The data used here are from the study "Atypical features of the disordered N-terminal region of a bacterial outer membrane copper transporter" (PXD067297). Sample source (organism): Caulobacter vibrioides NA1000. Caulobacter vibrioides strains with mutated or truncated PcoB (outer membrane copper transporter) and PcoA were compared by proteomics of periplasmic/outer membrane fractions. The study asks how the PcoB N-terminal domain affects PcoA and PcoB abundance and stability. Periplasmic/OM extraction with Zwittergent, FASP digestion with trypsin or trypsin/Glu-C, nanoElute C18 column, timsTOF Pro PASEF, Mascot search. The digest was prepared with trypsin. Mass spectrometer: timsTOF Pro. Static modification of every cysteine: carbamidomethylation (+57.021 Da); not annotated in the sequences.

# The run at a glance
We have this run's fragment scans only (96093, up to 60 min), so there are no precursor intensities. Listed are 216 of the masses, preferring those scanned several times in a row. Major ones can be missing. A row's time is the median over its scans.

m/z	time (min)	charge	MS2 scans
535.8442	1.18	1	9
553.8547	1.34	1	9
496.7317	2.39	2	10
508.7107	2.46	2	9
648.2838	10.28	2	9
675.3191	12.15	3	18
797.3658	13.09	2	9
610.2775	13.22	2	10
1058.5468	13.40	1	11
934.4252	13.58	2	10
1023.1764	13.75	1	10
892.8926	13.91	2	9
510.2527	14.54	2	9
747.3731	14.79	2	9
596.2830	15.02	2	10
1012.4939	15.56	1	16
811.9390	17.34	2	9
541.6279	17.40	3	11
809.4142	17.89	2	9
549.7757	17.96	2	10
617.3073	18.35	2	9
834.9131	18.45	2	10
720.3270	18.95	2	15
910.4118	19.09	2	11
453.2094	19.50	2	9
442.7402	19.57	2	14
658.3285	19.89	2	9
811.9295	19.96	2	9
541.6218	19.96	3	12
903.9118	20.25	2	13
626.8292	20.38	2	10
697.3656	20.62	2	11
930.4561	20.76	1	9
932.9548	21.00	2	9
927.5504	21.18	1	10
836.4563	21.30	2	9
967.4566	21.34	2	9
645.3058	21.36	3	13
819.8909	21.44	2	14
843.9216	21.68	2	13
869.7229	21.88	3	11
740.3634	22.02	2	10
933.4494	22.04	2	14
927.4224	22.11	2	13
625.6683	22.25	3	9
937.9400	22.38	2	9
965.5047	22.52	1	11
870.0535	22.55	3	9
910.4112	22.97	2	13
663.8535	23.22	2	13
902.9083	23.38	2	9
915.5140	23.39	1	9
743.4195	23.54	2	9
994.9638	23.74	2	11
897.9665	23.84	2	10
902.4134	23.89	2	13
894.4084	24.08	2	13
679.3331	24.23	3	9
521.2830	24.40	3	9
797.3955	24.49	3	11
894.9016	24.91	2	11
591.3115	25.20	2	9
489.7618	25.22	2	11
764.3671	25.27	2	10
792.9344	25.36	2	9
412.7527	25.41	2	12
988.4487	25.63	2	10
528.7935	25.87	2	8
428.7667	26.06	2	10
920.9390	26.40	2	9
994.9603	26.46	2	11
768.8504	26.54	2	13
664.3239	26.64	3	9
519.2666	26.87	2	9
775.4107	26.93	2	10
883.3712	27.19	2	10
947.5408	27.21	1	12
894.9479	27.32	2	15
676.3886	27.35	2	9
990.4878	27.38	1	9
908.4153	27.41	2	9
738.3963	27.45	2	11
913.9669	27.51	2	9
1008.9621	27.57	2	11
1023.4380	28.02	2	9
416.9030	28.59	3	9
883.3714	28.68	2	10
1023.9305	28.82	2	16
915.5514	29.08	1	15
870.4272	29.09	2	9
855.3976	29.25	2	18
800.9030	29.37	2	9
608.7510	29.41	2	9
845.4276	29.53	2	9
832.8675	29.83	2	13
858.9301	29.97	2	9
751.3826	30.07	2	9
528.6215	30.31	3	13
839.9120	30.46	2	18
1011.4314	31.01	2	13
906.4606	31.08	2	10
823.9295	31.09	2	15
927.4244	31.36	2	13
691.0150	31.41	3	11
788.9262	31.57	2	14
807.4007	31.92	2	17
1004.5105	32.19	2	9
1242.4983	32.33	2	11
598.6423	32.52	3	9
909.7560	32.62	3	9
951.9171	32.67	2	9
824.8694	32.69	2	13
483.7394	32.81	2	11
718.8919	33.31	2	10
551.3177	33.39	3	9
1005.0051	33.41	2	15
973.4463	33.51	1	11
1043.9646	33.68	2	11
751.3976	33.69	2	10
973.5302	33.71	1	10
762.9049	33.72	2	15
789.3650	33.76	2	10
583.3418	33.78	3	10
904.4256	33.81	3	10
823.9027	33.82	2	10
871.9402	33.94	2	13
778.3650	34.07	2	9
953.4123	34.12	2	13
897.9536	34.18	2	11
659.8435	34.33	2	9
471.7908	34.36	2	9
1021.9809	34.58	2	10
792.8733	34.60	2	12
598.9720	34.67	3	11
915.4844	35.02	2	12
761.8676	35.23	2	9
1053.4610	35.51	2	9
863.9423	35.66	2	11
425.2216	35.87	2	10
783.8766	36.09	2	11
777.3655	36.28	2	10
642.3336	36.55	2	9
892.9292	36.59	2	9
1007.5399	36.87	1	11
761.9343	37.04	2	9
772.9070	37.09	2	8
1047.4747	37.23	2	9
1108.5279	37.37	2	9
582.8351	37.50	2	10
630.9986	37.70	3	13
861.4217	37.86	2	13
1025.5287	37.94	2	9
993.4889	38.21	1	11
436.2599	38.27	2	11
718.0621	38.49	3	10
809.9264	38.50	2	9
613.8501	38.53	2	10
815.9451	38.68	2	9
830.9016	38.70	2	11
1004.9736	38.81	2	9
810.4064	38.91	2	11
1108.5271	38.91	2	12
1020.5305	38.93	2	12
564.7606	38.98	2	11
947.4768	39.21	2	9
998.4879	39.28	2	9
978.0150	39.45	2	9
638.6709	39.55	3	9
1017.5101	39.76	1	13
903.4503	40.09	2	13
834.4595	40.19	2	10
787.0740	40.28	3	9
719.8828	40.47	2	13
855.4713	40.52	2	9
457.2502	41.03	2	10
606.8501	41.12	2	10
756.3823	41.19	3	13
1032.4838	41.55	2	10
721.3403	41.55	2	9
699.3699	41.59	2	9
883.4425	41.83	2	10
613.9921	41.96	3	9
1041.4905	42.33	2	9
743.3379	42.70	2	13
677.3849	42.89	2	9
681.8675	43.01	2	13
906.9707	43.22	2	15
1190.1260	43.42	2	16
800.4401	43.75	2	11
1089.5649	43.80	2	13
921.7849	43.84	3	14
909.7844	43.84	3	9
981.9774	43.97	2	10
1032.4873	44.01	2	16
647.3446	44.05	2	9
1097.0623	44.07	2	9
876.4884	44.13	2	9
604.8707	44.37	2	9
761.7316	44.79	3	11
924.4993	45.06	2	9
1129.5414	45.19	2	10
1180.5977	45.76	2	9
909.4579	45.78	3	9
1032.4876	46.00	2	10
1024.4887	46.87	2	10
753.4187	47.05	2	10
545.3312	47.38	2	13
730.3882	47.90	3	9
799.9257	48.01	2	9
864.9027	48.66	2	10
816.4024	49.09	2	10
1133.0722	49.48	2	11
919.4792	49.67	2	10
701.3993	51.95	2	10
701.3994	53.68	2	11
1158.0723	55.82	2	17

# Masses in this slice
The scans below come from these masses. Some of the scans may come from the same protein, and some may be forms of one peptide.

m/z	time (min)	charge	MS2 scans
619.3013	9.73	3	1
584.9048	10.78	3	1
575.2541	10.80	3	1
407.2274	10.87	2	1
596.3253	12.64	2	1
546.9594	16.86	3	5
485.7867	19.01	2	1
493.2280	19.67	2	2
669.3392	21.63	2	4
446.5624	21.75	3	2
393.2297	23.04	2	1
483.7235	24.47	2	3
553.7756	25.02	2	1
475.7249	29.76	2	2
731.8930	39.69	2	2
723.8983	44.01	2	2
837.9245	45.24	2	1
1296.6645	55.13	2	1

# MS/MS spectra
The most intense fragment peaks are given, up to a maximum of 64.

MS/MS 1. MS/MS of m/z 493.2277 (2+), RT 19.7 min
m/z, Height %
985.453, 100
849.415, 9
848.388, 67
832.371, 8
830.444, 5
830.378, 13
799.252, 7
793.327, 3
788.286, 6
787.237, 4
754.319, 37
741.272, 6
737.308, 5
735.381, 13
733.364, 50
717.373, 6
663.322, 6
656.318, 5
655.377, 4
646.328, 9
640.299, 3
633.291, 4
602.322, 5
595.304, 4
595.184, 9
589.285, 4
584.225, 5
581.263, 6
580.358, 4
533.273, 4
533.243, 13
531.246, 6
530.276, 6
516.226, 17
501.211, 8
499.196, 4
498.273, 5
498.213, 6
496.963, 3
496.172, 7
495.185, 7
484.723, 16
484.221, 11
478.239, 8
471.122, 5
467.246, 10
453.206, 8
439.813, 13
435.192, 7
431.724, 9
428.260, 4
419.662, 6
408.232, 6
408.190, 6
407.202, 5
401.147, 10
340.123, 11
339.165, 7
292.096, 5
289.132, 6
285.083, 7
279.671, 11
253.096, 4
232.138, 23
Peak labels: 232.138 [y2 +GR], 533.243 [y4 +WD], 646.328 [y5 +L], 733.364 [y6 +S], 848.388 [y7 +D], 253.096 [b2 +HD], 340.123 [b3 +S], 453.206 [b4 +L], 754.319 [b6 +WD], 516.226 [y4-17], 830.378 [y7-18], 435.192 [b4-18], 793.327 [b7-18], 484.221 [prec-18(2+)]
Top candidate: HDSLWDGR
Probability: 98%
From: Two-component response regulator chvI (chvI, A0A0H3C437)

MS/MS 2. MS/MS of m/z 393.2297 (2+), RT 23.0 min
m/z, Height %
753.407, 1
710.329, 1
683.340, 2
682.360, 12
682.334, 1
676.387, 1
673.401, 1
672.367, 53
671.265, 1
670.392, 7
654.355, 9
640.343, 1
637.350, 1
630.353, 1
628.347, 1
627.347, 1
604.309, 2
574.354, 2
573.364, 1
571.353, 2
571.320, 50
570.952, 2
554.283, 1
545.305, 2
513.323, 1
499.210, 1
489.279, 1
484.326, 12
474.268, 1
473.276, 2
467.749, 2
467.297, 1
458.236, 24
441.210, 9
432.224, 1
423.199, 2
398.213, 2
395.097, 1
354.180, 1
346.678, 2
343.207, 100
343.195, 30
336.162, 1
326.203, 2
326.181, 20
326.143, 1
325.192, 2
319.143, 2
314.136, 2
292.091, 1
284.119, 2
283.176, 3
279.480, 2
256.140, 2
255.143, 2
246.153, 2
Peak labels: 246.153 [y2 +AR], 343.207 [y3 +P], 458.236 [y4 +D], 571.320 [y5 +L], 672.367 [y6 +T], 326.181 [y3-17], 441.210 [y4-17], 554.283 [y5-17], 654.355 [y6-18]
Top candidate: LTLDPAR
Probability: 99%
From: Two-component response regulator chvI (chvI, A0A0H3C437)

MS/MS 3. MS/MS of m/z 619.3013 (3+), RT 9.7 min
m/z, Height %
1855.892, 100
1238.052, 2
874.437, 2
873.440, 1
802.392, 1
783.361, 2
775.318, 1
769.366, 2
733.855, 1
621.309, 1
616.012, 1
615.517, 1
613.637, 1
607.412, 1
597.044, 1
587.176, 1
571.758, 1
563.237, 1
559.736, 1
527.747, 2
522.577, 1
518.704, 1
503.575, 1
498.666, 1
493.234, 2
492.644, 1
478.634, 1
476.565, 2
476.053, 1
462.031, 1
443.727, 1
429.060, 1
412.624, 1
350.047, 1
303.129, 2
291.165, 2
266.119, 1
Peak labels: 291.165 [y3 +GSK], 802.392 [y10], 873.440 [y11 +A], 527.747 [b9(2+)], 783.361 [b16(2+)], 1855.892 [prec]
Top candidate: RARPEEEDAPSAGGAAGSK
Probability: 60%
From: Two-component response regulator chvI (chvI, A0A0H3C437), if the peptide is right

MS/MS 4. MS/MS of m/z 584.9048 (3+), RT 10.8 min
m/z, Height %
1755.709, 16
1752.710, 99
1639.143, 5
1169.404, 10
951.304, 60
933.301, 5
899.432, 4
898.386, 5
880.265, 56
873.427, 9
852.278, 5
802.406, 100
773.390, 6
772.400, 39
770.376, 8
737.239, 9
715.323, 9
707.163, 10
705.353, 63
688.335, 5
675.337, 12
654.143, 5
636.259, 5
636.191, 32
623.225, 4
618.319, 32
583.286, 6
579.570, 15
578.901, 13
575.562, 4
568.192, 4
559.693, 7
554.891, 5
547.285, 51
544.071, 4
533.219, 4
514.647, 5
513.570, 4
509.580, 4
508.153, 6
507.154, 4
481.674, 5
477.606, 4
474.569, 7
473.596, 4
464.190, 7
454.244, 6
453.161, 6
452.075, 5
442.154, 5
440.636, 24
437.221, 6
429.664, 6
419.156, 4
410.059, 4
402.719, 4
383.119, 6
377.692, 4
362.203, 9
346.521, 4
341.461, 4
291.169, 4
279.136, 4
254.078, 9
Peak labels: 291.169 [y3 +GSK], 362.203 [y4 +A], 547.285 [y7 +GGA], 618.319 [y8 +A], 705.353 [y9 +S], 802.406 [y10 +P], 873.427 [y11 +A], 437.221 [y11(2+)], 507.154 [b4], 254.078 [b4(2+)], 636.191 [b5 +E], 383.119 [b6(2+) +E], 880.265 [b7 +D], 440.636 [b7(2+)], 951.304 [b8 +A], 568.192 [b10(2+) +PS], 688.335 [y9-17], 933.301 [b8-18], 559.693 [b10-17(2+)], 623.225 [b12-18(2+)], 578.901 [prec-18(3+)]
Top candidate: ARPEEEDAPSAGGAAGSK + an iron(III) ion in place of three protons (+52.911 Da) (site open)
Probability: 90%
From: Two-component response regulator chvI (chvI, A0A0H3C437)

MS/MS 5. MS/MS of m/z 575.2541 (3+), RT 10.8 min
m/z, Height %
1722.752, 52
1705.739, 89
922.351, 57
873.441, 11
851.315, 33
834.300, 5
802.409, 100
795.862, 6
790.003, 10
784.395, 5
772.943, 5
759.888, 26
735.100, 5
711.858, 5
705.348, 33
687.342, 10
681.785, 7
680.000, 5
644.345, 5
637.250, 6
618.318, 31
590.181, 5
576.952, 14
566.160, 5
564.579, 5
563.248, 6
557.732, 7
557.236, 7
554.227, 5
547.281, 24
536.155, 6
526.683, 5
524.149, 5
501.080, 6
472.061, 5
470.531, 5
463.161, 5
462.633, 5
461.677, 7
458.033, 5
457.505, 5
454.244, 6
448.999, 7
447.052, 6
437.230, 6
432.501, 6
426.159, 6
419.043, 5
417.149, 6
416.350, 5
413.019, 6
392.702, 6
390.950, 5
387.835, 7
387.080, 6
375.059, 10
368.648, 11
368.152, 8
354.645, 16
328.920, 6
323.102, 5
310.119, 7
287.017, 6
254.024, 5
Peak labels: 547.281 [y7], 618.318 [y8 +A], 705.348 [y9 +S], 802.409 [y10 +P], 873.441 [y11 +A], 437.230 [y11(2+)], 454.244 [b4], 368.648 [b6(2+) +E[Cation:Al]E], 851.315 [b7 +D], 426.159 [b7(2+)], 922.351 [b8 +A], 461.677 [b8(2+)], 681.785 [b14(2+)], 687.342 [y9-18], 784.395 [y10-18], 392.702 [y10-18(2+)], 834.300 [b7-17], 417.149 [b7-18(2+)], 637.250 [b13-18(2+)]
Top candidate: ARPEEEDAPSAGGAAGSK with an aluminium ion in place of three protons (+23.958 Da) (unlocalised)
Probability: 40%
From: Two-component response regulator chvI (chvI, A0A0H3C437), if the peptide is right

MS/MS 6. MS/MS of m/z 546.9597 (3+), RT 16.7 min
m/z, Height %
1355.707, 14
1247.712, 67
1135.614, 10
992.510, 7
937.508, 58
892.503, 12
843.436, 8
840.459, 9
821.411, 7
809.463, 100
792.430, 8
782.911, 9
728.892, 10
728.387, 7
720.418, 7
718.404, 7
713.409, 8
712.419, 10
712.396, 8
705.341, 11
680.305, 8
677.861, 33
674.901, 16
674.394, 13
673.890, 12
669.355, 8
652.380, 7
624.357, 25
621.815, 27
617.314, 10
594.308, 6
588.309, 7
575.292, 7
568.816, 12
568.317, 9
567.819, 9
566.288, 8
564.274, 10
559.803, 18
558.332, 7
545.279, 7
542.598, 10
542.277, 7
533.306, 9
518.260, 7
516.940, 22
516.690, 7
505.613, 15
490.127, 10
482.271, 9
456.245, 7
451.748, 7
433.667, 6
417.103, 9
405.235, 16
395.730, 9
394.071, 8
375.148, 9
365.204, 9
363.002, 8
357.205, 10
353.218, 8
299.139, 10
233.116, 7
Peak labels: nothing assigned
Top candidate: no confident match

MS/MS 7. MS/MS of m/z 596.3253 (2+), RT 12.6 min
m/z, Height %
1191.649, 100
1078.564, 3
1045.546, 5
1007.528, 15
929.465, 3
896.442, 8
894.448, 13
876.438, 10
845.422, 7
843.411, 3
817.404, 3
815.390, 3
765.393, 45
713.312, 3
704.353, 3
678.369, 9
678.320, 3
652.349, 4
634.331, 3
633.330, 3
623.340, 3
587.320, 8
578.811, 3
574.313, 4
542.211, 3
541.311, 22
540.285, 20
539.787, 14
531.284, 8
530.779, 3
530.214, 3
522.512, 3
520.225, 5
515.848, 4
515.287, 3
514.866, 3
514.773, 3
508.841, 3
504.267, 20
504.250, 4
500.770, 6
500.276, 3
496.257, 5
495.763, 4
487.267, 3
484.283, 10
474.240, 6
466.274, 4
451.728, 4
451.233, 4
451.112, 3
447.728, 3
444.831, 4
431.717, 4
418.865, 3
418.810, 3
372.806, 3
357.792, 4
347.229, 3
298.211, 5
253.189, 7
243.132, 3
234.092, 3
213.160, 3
Peak labels: 347.229 [y3 +TVK], 484.283 [y4 +H], 541.311 [y5 +G], 678.369 [y6 +H], 765.393 [y7 +S], 894.448 [y8 +E], 447.728 [y8(2+)], 1007.528 [y9 +L], 504.267 [y9(2+)], 1078.564 [y10 +A], 539.787 [y10(2+)], 298.211 [b3 +LAL], 845.422 [b8], 1045.546 [b10 +TV], 466.274 [y4-18], 876.438 [y8-18], 530.779 [y10-18(2+)], 633.330 [b6-18], 587.320 [prec-18(2+)], 1191.649 [prec]
Top candidate: LALESHGHTVK
Probability: 99%
From: Two-component response regulator chvI (chvI, A0A0H3C437)

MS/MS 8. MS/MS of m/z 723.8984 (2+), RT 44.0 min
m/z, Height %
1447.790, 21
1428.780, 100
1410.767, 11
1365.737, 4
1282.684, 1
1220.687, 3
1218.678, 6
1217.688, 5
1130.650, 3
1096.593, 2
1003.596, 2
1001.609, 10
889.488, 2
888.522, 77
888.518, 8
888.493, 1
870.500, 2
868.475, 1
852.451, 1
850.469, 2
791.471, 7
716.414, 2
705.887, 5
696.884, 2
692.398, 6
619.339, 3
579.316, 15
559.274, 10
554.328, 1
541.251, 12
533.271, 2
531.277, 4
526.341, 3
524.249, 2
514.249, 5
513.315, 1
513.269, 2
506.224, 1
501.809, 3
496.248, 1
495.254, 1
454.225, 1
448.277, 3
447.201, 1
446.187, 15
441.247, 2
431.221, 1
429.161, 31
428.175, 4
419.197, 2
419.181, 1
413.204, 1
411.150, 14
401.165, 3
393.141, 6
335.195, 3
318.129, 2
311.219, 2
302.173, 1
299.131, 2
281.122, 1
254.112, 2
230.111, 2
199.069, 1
Peak labels: 335.195 [y3 +TSK], 448.277 [y4 +L], 579.316 [y5 +M], 692.398 [y6 +I], 791.471 [y7 +V], 888.522 [y8 +P], 1001.609 [y9 +I], 1130.650 [y10 +E], 1217.688 [y11 +S], 230.111 [b2 +QT], 446.187 [b4 +SE], 559.274 [b5 +I], 868.475 [b8 +PVI], 870.500 [y8-18], 299.131 [b3-18], 428.175 [b4-18], 429.161 [b4-17], 541.251 [b5-18], 850.469 [b8-18], 1282.684 [b12-18], 531.277 [a5], 302.173 [internal LTS], 318.129 [internal TSE]
Top candidate: QTSEIPVIMLTSK
Probability: 99%
From: Two-component response regulator chvI (chvI, A0A0H3C437)

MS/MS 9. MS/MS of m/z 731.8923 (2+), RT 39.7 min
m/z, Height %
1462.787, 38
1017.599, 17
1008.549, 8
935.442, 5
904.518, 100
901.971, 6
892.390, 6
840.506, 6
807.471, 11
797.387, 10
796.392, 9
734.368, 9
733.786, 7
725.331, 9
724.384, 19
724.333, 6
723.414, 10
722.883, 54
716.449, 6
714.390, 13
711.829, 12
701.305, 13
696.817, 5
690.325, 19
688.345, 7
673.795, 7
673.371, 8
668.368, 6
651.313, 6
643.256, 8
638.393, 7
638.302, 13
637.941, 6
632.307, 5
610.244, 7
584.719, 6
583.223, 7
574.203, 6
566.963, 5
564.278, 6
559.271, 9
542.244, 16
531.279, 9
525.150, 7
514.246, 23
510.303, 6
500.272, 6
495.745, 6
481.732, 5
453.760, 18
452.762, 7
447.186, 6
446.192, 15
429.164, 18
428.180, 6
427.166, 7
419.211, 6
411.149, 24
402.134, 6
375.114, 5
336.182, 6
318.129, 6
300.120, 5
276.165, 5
Relative to scan 8, the neutral mass is about 15.99 Da heavier. The peaks in common include scan 8's b4 and b5. Shifted by that mass: that scan's y7 to 807.471, y8 to 904.518, y9 to 1017.599.
Peak labels: 807.471 [y7], 904.518 [y8 +P], 452.762 [y8(2+)], 1017.599 [y9 +I], 446.192 [b4], 559.271 [b5 +I], 300.120 [b3-17], 428.180 [b4-18], 429.164 [b4-17], 542.244 [b5-17], 531.279 [a5], 722.883 [prec-18(2+)], 1462.787 [prec], 318.129 [internal TSE]
Top candidate: QTSEIPVIM[Oxidation]LTSK
Probability: 90%
From: Two-component response regulator chvI (chvI, A0A0H3C437)

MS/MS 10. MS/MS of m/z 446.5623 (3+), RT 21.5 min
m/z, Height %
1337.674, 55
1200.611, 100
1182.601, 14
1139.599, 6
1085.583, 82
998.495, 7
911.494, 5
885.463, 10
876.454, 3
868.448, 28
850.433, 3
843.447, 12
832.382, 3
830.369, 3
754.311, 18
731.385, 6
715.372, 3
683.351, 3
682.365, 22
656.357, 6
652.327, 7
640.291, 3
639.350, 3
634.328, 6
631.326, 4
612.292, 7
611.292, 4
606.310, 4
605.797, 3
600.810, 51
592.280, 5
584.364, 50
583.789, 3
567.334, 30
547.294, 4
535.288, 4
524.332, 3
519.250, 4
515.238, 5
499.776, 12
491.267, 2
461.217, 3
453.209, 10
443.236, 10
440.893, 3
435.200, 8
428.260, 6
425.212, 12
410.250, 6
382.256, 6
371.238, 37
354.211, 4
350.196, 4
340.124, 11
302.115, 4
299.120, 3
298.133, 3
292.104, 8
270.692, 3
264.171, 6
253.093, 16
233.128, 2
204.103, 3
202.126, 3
Against scan 1, the neutral mass is about 352.22 Da heavier. Shared peaks include that scan's b2, b3, b4 and b6. Shifted by that mass: scan 1's y2 to 584.364 (y5 here), y4 to 885.463 (y7 here), y6 to 1085.583 (y9 here), y7 to 1200.611 (y10 here).
Peak labels: 371.238 [y3 +PVR], 264.171 [y4(2+) +R], 584.364 [y5 +G], 350.196 [y6(2+) +D], 885.463 [y7 +W], 443.236 [y7(2+)], 499.776 [y8(2+) +L], 1085.583 [y9 +S], 1200.611 [y10 +D], 600.810 [y10(2+)], 253.093 [b2 +HD], 340.124 [b3 +S], 453.209 [b4 +L], 754.311 [b6 +WD], 354.211 [y3-17], 567.334 [y5-17], 682.365 [y6-17], 868.448 [y7-17], 491.267 [y8-17(2+)], 1182.601 [y10-18], 435.200 [b4-18], 425.212 [a4], 440.893 [prec-17(3+)], 302.115 [internal WD], 410.250 [internal GRPV]
Top candidate: HDSLWDGRPVR
Probability: 99%
From: Two-component response regulator chvI (chvI, A0A0H3C437)

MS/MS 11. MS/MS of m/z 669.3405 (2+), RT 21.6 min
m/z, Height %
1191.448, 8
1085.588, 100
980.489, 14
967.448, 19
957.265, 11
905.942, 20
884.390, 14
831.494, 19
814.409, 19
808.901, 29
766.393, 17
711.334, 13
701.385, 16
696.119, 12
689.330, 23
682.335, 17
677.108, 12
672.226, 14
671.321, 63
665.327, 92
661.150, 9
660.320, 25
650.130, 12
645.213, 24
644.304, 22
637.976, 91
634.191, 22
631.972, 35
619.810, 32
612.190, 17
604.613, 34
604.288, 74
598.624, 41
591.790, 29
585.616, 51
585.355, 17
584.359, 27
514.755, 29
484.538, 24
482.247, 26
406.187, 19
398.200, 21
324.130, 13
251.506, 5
Peak labels: 584.359 [y5], 1085.588 [y9], 967.448 [b8]
Top candidate: HDSLWDGRPVR
Probability: 90%
From: Two-component response regulator chvI (chvI, A0A0H3C437)

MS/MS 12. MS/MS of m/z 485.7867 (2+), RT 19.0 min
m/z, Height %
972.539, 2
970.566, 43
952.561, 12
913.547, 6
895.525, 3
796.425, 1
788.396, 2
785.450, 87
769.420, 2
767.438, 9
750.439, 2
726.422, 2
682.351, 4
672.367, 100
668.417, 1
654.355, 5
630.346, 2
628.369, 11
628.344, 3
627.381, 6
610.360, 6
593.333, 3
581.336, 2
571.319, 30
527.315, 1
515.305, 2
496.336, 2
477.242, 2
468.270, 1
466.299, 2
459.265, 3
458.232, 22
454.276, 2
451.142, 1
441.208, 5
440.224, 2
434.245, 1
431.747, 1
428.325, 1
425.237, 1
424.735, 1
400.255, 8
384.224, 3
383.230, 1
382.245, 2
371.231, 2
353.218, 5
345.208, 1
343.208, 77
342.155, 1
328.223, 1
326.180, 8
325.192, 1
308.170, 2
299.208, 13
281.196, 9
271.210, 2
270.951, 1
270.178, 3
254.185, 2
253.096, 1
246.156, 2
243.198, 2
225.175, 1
Compared with scan 2, this peptide measures about 185.11 Da heavier. The peaks in common include scan 2's y2, y3, y4, y5 and y6.
Peak labels: 246.156 [y2 +AR], 343.208 [y3 +P], 458.232 [y4 +D], 571.319 [y5 +L], 672.367 [y6 +T], 785.450 [y7 +L], 913.547 [y8 +K], 299.208 [b3 +GKL], 400.255 [b4 +T], 628.369 [b6 +LD], 326.180 [y3-17], 440.224 [y4-18], 441.208 [y4-17], 654.355 [y6-18], 767.438 [y7-18], 384.224 [y7-18(2+)], 281.196 [b3-18], 382.245 [b4-18], 383.230 [b4-17], 610.360 [b6-18], 271.210 [a3], 970.566 [prec], 328.223 [internal LTL]
Top candidate: GKLTLDPAR
Probability: 99%
From: Two-component response regulator chvI (chvI, A0A0H3C437)

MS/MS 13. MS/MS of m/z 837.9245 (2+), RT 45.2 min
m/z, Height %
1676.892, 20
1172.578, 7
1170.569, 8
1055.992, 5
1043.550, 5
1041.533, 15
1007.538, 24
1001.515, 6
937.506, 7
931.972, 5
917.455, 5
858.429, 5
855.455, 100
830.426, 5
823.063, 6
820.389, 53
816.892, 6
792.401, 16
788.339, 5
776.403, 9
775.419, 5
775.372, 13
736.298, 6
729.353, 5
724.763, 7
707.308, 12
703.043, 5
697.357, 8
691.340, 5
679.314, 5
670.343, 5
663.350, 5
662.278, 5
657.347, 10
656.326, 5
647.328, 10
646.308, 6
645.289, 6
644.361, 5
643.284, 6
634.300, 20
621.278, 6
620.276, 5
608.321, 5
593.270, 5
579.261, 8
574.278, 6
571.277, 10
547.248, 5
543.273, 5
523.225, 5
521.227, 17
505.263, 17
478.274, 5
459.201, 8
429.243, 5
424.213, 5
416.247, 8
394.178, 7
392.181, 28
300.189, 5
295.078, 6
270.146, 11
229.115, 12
Peak labels: 416.247 [y4], 644.361 [y6 +DL], 855.455 [y9 +PGG], 1041.533 [y10 +W], 1170.569 [y11 +E], 229.115 [b2 +ID], 392.181 [b3 +Y], 505.263 [b4 +I], 634.300 [b5 +E], 820.389 [b6 +W], 917.455 [b7 +P], 270.146 [internal PAT]
Top candidate: IDYIEWPGGDLPATK
Probability: 99%
From: SOS-regulated glyoxalase family protein (mmcA, A0A0H3CDK1)

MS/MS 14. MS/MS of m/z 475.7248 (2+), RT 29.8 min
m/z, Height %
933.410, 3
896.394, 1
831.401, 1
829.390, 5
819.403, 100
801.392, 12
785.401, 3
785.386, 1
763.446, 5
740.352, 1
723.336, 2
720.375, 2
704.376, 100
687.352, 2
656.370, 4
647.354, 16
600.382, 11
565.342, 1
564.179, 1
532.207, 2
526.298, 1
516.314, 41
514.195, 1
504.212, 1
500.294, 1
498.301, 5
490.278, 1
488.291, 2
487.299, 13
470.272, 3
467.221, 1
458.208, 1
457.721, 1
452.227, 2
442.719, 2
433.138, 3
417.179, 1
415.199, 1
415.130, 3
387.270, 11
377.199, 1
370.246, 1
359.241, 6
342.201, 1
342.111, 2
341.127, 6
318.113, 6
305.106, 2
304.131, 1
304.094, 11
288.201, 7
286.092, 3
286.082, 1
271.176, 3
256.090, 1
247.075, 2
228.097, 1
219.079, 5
Peak labels: 288.201 [y2 +LR], 387.270 [y3 +V], 516.314 [y4 +E], 647.354 [y5 +M], 704.376 [y6 +G], 819.403 [y7 +D], 247.075 [b2 +MD], 304.094 [b3 +G], 564.179 [b5 +ME], 271.176 [y2-17], 370.246 [y3-17], 498.301 [y4-18], 687.352 [y6-17], 801.392 [y7-18], 286.082 [b3-18], 219.079 [a2], 318.113 [internal GME], 342.201 [internal EVL], 417.179 [internal GMEV], 433.138 [internal DGME]
Top candidate: MDGMEVLR
Probability: 99%
From: Two-component response regulator chvI (chvI, A0A0H3C437)

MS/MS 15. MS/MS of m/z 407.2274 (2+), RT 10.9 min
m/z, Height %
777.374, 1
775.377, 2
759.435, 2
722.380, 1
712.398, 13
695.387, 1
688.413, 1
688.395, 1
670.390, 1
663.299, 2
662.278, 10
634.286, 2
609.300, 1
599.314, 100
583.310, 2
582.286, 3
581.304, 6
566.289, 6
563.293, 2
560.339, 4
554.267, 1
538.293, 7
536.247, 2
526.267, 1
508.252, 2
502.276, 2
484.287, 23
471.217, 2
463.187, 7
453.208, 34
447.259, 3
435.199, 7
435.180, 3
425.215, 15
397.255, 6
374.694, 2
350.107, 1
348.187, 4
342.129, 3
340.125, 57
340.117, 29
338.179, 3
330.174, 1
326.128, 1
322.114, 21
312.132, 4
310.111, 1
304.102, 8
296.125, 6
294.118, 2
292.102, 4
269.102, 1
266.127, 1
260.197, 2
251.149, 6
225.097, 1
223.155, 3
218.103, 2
Peak labels: 260.197 [y2 +IK], 397.255 [y3 +H], 484.287 [y4 +S], 599.314 [y5 +D], 712.398 [y6 +I], 581.304 [y5-18], 582.286 [y5-17], 348.187 [y6-17(2+)], 536.247 [b5-18], 322.114 [internal DSH-18], 340.125 [internal DSH], 453.208 [internal IDSH]
Top candidate: TIDSHIK
Probability: 99%
From: Two-component response regulator chvI (chvI, A0A0H3C437)
Apparently also in the isolation window: HMGHAGAIVSGGK/3 at m/z 407.88, with 326.128 [b3], 447.259 [y5], 463.187 [b4], 560.339 [y6], 662.278 [b7], 688.395 [y8], 759.435 [y9]

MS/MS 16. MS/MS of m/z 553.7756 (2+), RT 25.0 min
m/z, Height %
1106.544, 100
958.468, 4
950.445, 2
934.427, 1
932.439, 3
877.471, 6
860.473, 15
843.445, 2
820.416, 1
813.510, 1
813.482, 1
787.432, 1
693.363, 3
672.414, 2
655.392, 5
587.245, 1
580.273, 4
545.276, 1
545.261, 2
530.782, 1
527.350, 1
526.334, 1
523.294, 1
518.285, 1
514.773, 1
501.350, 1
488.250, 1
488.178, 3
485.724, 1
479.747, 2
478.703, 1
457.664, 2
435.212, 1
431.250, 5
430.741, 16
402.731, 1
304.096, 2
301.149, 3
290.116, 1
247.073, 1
Against scan 14, the neutral mass is about 156.10 Da heavier. Shared peaks include that scan's b2 and b3. Moved by the same mass: scan 14's y4 to 672.414 (y5 here), y6 to 860.473 (y7 here).
Peak labels: 672.414 [y5], 860.473 [y7 +GM], 430.741 [y7(2+)], 488.250 [y8(2+) +D], 247.073 [b2 +MD], 304.096 [b3 +G], 932.439 [b8], 655.392 [y5-17], 843.445 [y7-17], 958.468 [y8-17], 479.747 [y8-17(2+)], 545.261 [prec-17(2+)], 1106.544 [prec]
Top candidate: MDGMEVLRR
Probability: 99%
From: Two-component response regulator chvI (chvI, A0A0H3C437)

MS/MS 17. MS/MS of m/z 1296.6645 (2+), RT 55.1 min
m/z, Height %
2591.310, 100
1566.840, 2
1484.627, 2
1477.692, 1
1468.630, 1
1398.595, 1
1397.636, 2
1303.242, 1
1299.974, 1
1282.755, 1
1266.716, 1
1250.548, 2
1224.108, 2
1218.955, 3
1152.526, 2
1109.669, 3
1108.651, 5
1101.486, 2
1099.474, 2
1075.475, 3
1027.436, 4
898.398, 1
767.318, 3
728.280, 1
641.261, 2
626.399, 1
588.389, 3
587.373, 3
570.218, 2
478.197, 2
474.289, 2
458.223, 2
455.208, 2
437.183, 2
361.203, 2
Peak labels: 361.203 [y3 +DVK], 474.289 [y4 +L], 587.373 [y5 +I], 1108.651 [y10], 1266.716 [y12 +AS], 570.218 [b5], 641.261 [b6 +A], 728.280 [b7 +S], 898.398 [b9 +GL], 1027.436 [b10 +E], 1397.636 [b14], 1484.627 [b15 +S]
Top candidate: AYYDGASGLEAVEASPPDLVILDVK
Probability: 90%
From: Two-component response regulator chvI (chvI, A0A0H3C437)

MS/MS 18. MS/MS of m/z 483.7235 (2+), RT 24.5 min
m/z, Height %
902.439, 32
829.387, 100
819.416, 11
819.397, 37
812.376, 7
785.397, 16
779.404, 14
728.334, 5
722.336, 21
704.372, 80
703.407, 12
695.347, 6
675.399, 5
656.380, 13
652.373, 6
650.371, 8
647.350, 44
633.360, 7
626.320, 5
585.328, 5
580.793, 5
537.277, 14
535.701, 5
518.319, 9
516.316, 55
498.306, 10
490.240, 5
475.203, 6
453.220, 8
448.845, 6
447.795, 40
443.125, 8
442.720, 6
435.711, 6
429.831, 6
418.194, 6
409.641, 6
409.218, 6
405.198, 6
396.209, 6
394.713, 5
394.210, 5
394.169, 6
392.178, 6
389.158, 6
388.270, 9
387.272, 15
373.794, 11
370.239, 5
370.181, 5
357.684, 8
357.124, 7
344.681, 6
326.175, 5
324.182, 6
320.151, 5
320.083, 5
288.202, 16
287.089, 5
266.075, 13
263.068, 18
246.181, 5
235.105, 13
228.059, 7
Compared with scan 14, the neutral mass is about 16.00 Da heavier. The peaks in common include scan 14's y2, y3, y4, y5, y6 and y7. Moved by the same mass: scan 14's b2 to 263.068.
Peak labels: 288.202 [y2 +LR], 387.272 [y3 +V], 516.316 [y4 +E], 647.350 [y5 +M], 324.182 [y5(2+)], 704.372 [y6 +G], 819.397 [y7 +D], 263.068 [b2 +M[Oxidation]D], 370.239 [y3-17], 498.306 [y4-18], 475.203 [prec-17(2+)]
Top candidate: M[Oxidation]DGMEVLR
Probability: 99%
From: Two-component response regulator chvI (chvI, A0A0H3C437)

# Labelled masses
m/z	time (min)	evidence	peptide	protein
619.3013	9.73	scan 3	RARPEEEDAPSAGGAAGSK (uncertain)	chvI, if the peptide is right
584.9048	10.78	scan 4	ARPEEEDAPSAGGAAGSK and an iron(III) ion in place of three protons (+52.911 Da), position not fixed by the fragments	chvI
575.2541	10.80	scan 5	ARPEEEDAPSAGGAAGSK and an aluminium ion in place of three protons (+23.958 Da), position not fixed by the fragments (only a guess)	chvI, if the peptide is right
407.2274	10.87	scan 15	TIDSHIK	chvI
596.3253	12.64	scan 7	LALESHGHTVK	chvI
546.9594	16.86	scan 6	unlabelled	-
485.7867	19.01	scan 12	GKLTLDPAR	chvI
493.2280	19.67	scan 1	HDSLWDGR	chvI
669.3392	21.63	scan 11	HDSLWDGRPVR	chvI
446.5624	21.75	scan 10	HDSLWDGRPVR	chvI
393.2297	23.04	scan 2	LTLDPAR	chvI
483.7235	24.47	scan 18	M[Oxidation]DGMEVLR	chvI
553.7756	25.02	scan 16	MDGMEVLRR	chvI
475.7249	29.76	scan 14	MDGMEVLR	chvI
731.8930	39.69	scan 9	QTSEIPVIM[Oxidation]LTSK	chvI
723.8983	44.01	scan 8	QTSEIPVIMLTSK	chvI
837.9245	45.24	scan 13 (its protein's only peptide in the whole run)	IDYIEWPGGDLPATK	mmcA (rests on one peptide)
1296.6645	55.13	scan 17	AYYDGASGLEAVEASPPDLVILDVK	chvI

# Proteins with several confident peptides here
- Scans 1, 2, 4, 7, 8, 9, 10, 11, 12, 14, 15, 16, 17 and 18: 11 peptides of Two-component response regulator chvI (chvI, A0A0H3C437). These scans cover residues 19-54, 58-66, 69-81, 119-136, 141-160 and 200-206 of its 235 residues. Scans 3 and 5 may belong here too.